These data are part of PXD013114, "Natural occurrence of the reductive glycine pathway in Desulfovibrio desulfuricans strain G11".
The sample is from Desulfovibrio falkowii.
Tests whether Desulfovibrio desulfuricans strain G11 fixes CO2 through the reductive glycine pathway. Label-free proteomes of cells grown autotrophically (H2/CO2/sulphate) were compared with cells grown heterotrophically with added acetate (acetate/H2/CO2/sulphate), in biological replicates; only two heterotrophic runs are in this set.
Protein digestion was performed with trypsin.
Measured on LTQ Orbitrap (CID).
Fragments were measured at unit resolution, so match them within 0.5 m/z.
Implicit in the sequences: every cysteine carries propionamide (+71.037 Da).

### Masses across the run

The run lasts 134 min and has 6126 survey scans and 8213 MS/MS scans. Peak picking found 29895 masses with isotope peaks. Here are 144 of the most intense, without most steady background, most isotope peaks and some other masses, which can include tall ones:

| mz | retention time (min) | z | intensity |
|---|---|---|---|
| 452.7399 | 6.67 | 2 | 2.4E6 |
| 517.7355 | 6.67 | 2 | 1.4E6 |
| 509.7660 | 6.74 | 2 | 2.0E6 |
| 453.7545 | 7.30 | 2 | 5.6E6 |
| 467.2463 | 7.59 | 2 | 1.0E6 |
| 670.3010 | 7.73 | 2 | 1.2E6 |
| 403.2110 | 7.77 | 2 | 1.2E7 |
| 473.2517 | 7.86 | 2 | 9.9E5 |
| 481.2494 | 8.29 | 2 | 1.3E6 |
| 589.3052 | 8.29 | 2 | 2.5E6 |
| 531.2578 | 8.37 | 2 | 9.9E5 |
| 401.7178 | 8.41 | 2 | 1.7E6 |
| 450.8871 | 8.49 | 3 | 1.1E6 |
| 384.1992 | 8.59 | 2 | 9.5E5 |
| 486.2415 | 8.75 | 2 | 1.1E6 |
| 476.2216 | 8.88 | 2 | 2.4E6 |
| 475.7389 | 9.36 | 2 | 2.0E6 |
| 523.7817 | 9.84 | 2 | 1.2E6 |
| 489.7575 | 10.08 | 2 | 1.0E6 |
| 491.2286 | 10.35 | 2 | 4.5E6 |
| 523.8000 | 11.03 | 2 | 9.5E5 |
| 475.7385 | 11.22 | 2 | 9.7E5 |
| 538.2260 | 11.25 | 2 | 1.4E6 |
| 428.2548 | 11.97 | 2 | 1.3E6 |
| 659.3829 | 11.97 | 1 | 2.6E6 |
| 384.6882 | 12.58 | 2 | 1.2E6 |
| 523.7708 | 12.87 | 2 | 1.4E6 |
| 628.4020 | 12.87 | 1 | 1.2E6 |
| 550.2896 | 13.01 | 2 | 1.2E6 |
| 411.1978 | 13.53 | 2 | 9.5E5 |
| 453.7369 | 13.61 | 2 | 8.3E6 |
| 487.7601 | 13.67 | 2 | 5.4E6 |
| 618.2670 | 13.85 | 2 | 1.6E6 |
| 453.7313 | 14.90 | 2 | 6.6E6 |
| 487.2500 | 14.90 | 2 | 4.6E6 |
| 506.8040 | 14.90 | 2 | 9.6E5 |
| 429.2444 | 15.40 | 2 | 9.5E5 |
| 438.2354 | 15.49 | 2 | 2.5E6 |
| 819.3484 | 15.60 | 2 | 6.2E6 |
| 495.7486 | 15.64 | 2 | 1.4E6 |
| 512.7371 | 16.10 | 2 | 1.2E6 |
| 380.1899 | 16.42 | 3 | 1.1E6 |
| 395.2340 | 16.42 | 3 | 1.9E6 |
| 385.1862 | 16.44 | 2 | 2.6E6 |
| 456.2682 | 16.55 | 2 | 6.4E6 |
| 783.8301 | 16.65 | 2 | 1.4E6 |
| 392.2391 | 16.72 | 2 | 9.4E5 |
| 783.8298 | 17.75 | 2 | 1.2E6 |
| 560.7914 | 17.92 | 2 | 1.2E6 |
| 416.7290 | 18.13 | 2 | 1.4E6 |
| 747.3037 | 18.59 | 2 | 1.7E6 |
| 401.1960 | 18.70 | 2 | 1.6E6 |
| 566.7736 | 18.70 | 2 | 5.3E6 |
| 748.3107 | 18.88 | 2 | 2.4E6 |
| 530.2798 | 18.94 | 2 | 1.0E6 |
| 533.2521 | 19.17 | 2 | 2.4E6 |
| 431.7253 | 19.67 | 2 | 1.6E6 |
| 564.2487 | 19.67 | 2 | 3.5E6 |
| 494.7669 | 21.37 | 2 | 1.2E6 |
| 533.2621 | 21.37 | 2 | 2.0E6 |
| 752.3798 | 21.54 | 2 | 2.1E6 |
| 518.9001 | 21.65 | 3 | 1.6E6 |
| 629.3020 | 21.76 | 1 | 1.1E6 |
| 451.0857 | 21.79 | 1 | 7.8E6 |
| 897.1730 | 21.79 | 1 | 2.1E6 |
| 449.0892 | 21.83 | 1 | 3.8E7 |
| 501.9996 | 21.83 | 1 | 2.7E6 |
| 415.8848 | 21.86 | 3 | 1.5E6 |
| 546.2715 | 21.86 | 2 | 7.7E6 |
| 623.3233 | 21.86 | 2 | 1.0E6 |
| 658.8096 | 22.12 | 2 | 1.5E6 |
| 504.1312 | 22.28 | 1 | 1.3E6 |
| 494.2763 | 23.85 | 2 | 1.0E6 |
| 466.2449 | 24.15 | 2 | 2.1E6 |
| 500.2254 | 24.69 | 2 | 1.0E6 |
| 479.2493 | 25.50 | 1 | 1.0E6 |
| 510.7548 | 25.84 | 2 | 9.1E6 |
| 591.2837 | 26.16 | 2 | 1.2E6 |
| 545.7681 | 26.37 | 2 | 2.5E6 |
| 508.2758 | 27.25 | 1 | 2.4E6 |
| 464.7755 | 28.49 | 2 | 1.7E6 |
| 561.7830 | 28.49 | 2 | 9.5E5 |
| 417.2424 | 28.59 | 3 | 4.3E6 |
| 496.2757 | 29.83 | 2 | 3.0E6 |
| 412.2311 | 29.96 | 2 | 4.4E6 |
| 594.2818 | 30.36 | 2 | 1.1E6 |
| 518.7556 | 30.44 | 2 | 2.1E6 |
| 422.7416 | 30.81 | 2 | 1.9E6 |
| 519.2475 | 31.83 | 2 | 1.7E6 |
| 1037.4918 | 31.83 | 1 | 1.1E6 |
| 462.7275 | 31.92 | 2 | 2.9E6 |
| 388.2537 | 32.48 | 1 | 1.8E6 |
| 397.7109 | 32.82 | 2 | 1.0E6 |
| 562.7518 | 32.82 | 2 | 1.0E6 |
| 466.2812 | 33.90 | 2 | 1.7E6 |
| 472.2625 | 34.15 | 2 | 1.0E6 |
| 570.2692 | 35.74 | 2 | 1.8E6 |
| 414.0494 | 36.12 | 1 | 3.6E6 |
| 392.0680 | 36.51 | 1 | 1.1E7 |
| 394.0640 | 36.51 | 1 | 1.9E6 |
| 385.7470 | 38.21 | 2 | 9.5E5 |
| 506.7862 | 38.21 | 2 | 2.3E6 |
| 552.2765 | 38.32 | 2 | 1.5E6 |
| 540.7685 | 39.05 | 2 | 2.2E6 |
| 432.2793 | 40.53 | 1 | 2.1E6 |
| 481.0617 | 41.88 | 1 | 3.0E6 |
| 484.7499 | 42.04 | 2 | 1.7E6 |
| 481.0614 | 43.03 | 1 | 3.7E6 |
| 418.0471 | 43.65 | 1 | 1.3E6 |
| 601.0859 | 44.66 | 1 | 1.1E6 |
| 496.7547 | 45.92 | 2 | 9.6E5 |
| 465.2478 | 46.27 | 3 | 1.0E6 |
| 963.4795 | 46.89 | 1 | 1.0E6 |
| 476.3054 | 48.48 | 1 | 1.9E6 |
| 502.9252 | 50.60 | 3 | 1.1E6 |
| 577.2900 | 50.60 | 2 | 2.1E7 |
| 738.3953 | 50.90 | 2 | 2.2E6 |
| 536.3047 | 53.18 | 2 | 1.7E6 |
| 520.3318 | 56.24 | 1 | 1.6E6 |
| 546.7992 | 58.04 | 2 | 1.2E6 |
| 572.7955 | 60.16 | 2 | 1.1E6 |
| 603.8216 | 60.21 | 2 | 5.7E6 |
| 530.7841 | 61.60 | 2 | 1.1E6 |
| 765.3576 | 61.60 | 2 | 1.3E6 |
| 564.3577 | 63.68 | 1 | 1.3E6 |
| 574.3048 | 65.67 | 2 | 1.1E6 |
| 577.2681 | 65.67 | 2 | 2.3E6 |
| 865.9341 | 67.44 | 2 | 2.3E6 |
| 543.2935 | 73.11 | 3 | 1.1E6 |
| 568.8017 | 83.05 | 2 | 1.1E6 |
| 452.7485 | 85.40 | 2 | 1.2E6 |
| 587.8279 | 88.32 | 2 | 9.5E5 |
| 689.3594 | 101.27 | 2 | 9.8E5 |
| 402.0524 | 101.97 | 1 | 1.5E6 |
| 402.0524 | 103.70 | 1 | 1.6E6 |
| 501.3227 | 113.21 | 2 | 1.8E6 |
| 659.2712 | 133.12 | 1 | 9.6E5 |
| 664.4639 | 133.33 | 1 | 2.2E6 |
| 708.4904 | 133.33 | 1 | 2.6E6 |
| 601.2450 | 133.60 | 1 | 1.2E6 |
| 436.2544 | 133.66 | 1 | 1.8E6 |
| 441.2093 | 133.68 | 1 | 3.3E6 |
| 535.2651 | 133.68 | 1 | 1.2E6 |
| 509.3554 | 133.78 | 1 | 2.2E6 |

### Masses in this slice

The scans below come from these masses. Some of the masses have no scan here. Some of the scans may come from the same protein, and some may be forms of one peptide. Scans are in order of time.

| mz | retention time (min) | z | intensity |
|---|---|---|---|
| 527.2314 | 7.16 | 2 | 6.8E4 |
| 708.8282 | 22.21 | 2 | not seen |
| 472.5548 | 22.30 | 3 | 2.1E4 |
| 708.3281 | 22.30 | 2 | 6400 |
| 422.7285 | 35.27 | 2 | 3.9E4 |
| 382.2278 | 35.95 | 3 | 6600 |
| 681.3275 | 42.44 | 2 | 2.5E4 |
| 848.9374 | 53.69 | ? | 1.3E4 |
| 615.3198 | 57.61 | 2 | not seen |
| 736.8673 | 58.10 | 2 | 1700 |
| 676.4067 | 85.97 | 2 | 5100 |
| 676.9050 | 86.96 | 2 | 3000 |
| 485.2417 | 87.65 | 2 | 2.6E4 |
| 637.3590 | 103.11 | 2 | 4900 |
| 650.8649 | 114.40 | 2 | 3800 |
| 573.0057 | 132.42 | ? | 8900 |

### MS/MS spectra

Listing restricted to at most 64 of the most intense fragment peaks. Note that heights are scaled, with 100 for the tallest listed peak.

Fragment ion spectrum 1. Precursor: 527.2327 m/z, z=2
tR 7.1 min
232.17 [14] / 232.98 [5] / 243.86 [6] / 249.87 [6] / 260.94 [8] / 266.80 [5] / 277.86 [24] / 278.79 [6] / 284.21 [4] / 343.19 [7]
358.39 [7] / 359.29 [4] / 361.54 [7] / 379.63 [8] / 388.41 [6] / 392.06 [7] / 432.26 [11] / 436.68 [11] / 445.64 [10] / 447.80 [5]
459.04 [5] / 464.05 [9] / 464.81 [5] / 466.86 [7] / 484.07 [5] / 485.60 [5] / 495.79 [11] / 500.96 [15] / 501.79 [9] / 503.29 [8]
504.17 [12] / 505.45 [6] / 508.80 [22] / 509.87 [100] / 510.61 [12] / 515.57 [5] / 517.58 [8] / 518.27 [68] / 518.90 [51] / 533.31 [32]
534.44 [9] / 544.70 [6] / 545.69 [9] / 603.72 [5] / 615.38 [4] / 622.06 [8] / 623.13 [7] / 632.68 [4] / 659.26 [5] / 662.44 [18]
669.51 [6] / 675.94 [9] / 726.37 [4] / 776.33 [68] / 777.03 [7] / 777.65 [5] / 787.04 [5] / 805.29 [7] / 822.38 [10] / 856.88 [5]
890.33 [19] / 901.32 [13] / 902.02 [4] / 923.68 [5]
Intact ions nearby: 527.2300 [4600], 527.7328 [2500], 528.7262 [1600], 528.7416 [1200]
Interpretation: YNNETAEGR [99%]
Fragment annotation:
| m/z | ion |
|---|---|
| 232.17 | y2 |
| 343.19 | y3-H2O |
| 432.26 | y4 |
| 436.68 | y8-H2O 2+ |
| 445.64 | y8 2+ |
| 503.29 | b4-H2O |
| 504.17 | b4-NH3 |
| 518.27 | precursor-H2O 2+ |
| 533.31 | y5 |
| 534.44 | y5 iso1 |
| 662.44 | y6 |
| 776.33 | y7 |
| 805.29 | b7-NH3 |
| 822.38 | b7 |
| 890.33 | y8 |

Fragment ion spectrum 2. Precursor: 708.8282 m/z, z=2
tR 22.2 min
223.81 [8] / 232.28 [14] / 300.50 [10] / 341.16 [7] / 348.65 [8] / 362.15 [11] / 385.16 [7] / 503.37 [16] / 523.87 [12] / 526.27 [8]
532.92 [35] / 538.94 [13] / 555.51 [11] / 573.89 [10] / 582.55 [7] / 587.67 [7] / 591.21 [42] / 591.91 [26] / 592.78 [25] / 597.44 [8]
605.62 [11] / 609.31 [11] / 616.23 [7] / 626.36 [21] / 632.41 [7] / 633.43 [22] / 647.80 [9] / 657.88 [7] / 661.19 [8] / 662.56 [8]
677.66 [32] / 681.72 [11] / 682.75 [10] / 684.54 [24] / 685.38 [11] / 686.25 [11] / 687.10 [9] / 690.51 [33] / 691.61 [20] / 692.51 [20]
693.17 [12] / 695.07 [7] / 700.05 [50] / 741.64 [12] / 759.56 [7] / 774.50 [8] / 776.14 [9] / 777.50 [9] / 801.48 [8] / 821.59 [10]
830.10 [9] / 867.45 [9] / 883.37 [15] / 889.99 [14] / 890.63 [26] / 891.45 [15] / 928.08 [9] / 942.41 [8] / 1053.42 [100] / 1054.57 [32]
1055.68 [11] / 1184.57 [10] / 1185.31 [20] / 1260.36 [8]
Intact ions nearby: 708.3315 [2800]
Interpretation: SFKYNNETAEGR via the M+1 peak [99%]
Fragment annotation:
| m/z | ion |
|---|---|
| 232.28 | y2 |
| 526.27 | b4 |
| 532.92 | y5 |
| 591.21 | y10 2+ |
| 776.14 | y7 |
| 883.37 | b7 |
| 1053.42 | y9 |
| 1054.57 | y9 iso1 |
| 1184.57 | b10 |

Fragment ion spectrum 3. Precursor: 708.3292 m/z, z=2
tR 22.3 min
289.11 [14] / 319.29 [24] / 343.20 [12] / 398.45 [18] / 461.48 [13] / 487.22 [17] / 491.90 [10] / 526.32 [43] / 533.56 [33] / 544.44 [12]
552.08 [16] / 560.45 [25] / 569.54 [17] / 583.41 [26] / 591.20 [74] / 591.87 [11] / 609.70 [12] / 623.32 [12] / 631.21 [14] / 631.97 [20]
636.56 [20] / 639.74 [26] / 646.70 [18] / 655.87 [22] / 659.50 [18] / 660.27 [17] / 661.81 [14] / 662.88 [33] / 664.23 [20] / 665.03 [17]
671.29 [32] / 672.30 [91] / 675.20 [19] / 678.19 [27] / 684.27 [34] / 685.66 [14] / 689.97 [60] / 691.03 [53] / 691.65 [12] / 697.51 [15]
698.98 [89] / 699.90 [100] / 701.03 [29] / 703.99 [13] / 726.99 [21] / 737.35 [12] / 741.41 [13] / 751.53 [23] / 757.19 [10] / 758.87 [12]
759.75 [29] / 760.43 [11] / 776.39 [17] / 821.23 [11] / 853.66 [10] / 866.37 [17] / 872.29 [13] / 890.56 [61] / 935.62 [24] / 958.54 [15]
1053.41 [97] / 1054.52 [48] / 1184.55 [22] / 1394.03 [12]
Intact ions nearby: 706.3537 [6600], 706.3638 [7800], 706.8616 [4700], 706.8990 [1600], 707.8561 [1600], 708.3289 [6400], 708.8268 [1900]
Relative to scan 1, the neutral mass is about 362.19 Da heavier. The peaks in common include scan 1's y5, y7 and y8. Moved by the same mass: that scan's b7 to 1184.55 (b10 here).
Interpretation: SFKYNNETAEGR [99%]
Fragment annotation:
| m/z | ion |
|---|---|
| 343.20 | y3-H2O |
| 526.32 | b4 |
| 533.56 | y5 |
| 591.20 | y10 2+ |
| 623.32 | b5-NH3 |
| 698.98 | precursor-H2O 2+ |
| 737.35 | b6-NH3 |
| 776.39 | y7 |
| 866.37 | b7-NH3 |
| 890.56 | y8 |
| 1053.41 | y9 |
| 1054.52 | y9 iso1 |
| 1184.55 | b10 |

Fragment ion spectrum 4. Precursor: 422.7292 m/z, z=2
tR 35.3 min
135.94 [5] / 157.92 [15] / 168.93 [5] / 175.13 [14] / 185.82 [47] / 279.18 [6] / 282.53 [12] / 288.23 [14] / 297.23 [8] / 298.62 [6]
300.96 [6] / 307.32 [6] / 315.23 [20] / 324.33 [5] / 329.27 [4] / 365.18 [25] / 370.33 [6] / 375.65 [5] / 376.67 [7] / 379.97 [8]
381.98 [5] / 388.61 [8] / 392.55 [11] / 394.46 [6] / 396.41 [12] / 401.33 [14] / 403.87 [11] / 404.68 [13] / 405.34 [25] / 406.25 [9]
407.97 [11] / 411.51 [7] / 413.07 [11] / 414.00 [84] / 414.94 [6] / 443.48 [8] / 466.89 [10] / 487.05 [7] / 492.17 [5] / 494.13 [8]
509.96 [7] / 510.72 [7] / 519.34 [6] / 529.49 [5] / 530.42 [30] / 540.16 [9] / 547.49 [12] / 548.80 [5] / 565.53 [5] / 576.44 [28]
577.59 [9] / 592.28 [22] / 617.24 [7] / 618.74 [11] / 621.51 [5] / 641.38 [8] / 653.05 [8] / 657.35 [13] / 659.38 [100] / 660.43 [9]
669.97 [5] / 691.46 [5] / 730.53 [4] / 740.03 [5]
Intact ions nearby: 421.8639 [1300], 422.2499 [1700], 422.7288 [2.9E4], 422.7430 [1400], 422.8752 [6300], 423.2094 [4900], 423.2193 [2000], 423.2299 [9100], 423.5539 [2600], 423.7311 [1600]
Interpretation: NAEELLR [99%]
Fragment annotation:
| m/z | ion |
|---|---|
| 175.13 | y1 |
| 288.23 | y2 |
| 297.23 | b3-H2O |
| 315.23 | b3 |
| 401.33 | y3 |
| 414.00 | precursor-H2O 2+ |
| 530.42 | y4 |
| 540.16 | b5-NH3 |
| 641.38 | y5-H2O |
| 659.38 | y5 |
| 660.43 | y5 iso1 |
| 730.53 | y6 |

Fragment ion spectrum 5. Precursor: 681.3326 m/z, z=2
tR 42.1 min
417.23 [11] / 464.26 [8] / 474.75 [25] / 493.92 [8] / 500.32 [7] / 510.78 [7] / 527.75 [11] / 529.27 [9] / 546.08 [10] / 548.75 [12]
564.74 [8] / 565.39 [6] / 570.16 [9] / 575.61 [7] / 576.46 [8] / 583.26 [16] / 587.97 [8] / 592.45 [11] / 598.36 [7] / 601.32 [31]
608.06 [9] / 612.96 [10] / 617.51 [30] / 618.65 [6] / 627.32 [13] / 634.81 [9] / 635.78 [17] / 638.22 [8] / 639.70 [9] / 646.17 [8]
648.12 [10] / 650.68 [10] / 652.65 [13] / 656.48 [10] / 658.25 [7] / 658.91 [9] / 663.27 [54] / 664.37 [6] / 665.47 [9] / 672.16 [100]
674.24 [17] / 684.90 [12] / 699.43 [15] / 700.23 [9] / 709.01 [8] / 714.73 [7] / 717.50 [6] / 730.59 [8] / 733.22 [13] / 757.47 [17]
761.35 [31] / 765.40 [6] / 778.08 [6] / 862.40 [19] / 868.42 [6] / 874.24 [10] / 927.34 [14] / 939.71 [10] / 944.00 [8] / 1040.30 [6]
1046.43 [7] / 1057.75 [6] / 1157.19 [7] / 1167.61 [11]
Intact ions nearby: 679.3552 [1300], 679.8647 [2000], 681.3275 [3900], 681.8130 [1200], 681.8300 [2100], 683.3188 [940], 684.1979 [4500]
Interpretation: GEELATSDAALER [99%]
Fragment annotation:
| m/z | ion |
|---|---|
| 417.23 | y3 |
| 500.32 | b5 |
| 583.26 | b6-H2O |
| 601.32 | b6 |
| 672.16 | precursor-H2O 2+ |
| 674.24 | y6 |
| 761.35 | y7 |
| 862.40 | y8 |
| 874.24 | b9 |
| 927.34 | b10-H2O |
| 1046.43 | y10 |

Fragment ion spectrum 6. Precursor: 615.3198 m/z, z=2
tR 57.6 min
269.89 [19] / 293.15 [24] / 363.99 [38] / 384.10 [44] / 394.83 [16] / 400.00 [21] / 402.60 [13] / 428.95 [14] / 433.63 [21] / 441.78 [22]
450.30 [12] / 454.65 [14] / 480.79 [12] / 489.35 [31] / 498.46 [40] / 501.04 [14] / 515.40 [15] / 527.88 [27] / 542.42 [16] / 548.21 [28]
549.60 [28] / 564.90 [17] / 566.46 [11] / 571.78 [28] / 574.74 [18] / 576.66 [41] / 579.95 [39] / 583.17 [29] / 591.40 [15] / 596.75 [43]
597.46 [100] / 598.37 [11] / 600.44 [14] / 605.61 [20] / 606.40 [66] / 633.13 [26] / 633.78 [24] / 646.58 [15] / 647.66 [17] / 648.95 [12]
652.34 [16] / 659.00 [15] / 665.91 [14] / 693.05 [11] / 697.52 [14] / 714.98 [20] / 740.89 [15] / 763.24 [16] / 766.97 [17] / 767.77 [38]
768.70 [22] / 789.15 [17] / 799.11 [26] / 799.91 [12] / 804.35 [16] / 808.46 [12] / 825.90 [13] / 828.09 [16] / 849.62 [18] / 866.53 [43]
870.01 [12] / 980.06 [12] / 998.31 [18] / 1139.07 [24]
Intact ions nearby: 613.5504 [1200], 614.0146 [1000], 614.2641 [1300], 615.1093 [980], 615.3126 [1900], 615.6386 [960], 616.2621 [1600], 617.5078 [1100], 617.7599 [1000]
Interpretation: AYEVHDLGIGR [99%]
Fragment annotation:
| m/z | ion |
|---|---|
| 363.99 | b3 |
| 384.10 | y7 2+ or y4-H2O |
| 498.46 | y9 2+ |
| 515.40 | y5 |
| 579.95 | y10 2+ |
| 600.44 | b5 |
| 606.40 | precursor-H2O 2+ |
| 767.77 | y7 |
| 768.70 | y7 iso1 |
| 866.53 | y8 |

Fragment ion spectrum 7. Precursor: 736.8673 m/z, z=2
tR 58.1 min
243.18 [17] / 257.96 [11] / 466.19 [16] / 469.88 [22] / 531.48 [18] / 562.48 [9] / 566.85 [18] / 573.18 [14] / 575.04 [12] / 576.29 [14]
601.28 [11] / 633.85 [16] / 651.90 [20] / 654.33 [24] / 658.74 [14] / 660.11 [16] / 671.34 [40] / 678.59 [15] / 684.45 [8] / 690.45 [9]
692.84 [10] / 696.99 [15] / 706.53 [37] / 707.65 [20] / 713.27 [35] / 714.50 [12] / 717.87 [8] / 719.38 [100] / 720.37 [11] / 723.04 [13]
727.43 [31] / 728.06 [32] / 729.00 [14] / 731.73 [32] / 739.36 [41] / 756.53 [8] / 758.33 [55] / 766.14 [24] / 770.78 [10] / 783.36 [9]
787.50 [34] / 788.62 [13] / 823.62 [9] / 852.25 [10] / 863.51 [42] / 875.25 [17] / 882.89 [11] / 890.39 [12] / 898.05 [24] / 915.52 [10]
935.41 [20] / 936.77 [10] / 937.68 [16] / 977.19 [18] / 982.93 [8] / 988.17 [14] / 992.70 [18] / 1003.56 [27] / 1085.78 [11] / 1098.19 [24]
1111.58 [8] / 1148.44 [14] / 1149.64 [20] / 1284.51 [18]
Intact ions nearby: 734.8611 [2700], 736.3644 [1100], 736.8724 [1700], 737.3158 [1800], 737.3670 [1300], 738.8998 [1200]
Interpretation: DAAVILVTDGDNNR [90%]
Fragment annotation:
| m/z | ion |
|---|---|
| 257.96 | b3 |
| 469.88 | b5 |
| 575.04 | y5 |
| 728.06 | precursor-H2O 2+ |
| 783.36 | b8 |
| 898.05 | b9 |

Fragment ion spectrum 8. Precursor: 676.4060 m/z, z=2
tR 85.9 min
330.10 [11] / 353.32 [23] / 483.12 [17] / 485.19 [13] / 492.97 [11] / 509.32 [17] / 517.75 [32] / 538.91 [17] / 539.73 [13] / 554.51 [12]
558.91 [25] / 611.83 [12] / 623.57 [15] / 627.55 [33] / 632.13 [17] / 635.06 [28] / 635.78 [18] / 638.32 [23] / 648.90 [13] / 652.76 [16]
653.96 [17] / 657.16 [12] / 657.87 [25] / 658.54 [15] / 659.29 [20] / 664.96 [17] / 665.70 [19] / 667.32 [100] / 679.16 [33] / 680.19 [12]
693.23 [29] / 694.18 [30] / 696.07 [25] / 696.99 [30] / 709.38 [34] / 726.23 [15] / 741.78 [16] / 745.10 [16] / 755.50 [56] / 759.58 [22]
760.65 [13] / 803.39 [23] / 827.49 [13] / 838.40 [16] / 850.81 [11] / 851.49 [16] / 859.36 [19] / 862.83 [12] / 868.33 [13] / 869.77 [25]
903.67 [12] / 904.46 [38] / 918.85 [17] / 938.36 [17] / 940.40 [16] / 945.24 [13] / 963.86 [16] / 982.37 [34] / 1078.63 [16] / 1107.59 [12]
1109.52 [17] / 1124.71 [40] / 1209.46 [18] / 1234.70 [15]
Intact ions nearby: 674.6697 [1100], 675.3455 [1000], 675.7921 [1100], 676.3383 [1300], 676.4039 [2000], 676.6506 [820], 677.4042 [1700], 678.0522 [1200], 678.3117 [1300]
Interpretation: QVAALNPATIVVR [99%]
Fragment annotation:
| m/z | ion |
|---|---|
| 353.32 | b4-NH3 |
| 658.54 | y6 |
| 667.32 | precursor-H2O 2+ |
| 755.50 | y7 |
| 851.49 | y8-H2O |
| 982.37 | y9 |
| 1078.63 | b11 |
| 1124.71 | y11 |

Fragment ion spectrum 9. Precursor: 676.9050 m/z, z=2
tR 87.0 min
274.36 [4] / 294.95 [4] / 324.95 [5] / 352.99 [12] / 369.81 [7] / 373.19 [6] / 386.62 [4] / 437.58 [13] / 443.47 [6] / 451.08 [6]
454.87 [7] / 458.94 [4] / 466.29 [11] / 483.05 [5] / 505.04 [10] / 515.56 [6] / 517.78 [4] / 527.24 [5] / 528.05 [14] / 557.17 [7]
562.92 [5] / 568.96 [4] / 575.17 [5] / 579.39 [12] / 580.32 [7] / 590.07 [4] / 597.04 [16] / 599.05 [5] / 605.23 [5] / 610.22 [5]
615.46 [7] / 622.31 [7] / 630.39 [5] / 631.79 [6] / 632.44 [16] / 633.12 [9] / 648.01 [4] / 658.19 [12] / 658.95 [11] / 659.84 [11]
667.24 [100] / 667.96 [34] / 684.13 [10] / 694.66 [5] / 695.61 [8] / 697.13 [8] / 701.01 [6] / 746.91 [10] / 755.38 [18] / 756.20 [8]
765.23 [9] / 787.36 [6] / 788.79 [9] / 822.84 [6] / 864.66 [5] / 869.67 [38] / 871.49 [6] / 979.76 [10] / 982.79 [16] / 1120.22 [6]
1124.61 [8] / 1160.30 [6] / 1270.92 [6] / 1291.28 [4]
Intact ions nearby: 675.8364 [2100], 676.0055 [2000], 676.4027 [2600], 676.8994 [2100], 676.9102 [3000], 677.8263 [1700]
Interpretation: QVAALNPATIVVR via the M+1 peak [99%]
Fragment annotation:
| m/z | ion |
|---|---|
| 352.99 | b4-NH3 |
| 373.19 | y3 |
| 466.29 | b5-NH3 |
| 527.24 | y10 2+ |
| 562.92 | y11 2+ |
| 579.39 | b6-H2O |
| 597.04 | b6 |
| 658.19 | y6 |
| 667.24 | precursor-H2O 2+ |
| 755.38 | y7 |
| 756.20 | y7 iso1 |
| 765.23 | b8 |
| 869.67 | y8 |
| 982.79 | y9 |
| 1124.61 | y11 |

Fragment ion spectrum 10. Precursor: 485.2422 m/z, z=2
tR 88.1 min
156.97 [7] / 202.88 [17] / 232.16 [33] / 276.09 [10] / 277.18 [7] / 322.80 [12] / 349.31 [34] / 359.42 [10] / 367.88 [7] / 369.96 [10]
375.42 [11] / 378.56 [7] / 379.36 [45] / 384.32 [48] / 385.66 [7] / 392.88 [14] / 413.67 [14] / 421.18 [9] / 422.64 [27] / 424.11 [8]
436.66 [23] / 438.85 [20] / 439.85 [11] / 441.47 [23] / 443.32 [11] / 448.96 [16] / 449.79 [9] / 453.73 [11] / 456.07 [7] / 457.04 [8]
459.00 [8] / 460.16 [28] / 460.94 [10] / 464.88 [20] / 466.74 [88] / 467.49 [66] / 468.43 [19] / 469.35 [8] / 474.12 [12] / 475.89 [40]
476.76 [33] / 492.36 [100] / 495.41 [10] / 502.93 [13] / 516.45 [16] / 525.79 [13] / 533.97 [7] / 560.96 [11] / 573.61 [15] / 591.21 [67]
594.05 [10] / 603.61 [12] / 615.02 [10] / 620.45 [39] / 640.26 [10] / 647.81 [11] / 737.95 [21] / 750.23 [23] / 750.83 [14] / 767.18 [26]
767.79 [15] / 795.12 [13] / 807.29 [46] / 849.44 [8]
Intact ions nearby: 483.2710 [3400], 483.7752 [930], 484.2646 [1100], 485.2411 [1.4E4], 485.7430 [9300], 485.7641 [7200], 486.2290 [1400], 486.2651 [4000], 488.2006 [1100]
Interpretation: SDFQIFGR [99%]
Fragment annotation:
| m/z | ion |
|---|---|
| 156.97 | y1-H2O |
| 202.88 | b2 |
| 232.16 | y2 |
| 379.36 | y3 |
| 384.32 | y6 2+ |
| 460.16 | b4-H2O |
| 475.89 | precursor-H2O 2+ |
| 492.36 | y4 |
| 591.21 | b5 |
| 620.45 | y5 |

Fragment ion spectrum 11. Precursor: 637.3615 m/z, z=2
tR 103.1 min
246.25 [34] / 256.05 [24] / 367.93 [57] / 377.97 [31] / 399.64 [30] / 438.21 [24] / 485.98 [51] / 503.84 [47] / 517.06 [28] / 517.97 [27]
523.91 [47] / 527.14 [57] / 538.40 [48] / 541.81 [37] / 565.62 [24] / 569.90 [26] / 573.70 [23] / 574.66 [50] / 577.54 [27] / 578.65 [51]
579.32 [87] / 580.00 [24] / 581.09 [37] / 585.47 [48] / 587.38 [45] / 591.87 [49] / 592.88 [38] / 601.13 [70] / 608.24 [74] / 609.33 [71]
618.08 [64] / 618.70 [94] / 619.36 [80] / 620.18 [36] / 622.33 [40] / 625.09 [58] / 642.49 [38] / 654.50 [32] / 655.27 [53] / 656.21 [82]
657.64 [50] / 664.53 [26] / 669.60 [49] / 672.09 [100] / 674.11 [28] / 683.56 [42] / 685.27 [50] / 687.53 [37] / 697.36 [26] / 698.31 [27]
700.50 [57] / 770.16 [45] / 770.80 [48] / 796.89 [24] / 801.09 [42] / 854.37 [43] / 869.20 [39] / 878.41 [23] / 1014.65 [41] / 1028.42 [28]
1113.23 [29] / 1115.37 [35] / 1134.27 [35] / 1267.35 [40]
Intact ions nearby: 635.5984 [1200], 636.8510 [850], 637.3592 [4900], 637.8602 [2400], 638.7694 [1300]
Interpretation: GSFIVNPEGIIK [99%]
Fragment annotation:
| m/z | ion |
|---|---|
| 565.62 | y10 2+ |
| 656.21 | y6 |
| 697.36 | b7-H2O |
| 698.31 | b7-NH3 |
| 1014.65 | b10 |

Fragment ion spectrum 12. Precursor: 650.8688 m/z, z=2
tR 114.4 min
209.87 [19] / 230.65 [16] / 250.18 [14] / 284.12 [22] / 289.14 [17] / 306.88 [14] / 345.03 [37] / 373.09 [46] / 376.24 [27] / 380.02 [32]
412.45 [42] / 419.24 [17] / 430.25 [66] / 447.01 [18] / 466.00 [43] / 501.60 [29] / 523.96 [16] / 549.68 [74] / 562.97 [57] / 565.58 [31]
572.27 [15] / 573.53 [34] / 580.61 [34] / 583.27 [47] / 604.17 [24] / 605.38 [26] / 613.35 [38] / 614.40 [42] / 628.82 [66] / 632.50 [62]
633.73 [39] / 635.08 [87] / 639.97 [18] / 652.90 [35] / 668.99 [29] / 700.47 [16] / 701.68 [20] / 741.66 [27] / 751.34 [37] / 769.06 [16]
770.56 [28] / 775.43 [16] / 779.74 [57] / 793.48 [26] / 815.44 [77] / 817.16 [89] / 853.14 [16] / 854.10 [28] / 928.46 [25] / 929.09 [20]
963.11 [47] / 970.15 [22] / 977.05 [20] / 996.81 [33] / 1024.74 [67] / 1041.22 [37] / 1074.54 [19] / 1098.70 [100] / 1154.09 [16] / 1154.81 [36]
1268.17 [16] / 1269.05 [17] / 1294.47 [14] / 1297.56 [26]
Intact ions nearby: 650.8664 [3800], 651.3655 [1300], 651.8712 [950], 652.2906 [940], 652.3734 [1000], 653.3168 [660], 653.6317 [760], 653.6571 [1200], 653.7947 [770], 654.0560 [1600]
Interpretation: AMGILNEAAGLIK [99%]
Fragment annotation:
| m/z | ion |
|---|---|
| 373.09 | b4 or y3 |
| 430.25 | y4 |
| 549.68 | y11 2+ |
| 572.27 | y6 |
| 815.44 | y8 |
| 928.46 | y9 or b10 |
| 1098.70 | y11 |

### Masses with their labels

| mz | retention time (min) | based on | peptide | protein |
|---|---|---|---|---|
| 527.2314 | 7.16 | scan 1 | YNNETAEGR | OmpA family protein (A0ABQ0E4T6) |
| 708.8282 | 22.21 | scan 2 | SFKYNNETAEGR via the M+1 peak | OmpA family protein (A0ABQ0E4T6) |
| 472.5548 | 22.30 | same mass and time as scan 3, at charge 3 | SFKYNNETAEGR | OmpA family protein (A0ABQ0E4T6) |
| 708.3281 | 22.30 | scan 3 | SFKYNNETAEGR | OmpA family protein (A0ABQ0E4T6) |
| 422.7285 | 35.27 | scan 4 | NAEELLR | ahpC |
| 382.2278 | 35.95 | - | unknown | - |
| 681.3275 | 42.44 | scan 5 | GEELATSDAALER | OmpA family protein (A0ABQ0E4T6) |
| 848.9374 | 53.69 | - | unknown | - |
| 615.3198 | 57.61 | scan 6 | AYEVHDLGIGR | ahpC |
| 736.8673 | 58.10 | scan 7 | DAAVILVTDGDNNR | OmpA family protein (A0ABQ0E4T6) |
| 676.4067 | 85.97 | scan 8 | QVAALNPATIVVR | OmpA family protein (A0ABQ0E4T6) |
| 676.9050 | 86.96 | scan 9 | QVAALNPATIVVR via the M+1 peak | OmpA family protein (A0ABQ0E4T6) |
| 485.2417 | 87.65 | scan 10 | SDFQIFGR | OmpA family protein (A0ABQ0E4T6) |
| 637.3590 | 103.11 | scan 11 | GSFIVNPEGIIK | ahpC |
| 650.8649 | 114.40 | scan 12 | AMGILNEAAGLIK | OmpA family protein (A0ABQ0E4T6) |
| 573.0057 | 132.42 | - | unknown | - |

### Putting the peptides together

- Scans 1, 2, 3, 5, 7, 8, 9, 10 and 12: 7 peptides of OmpA family protein (Defa_02150, A0ABQ0E4T6). These scans cover residues 108-115, 136-149, 186-211, 242-254 and 309-320 of its 331 residues.
- Scans 4, 6 and 11: 3 peptides of Alkyl hydroperoxide reductase C (ahpC, A0ABQ0EA03). These scans cover residues 122-151 of its 188 residues.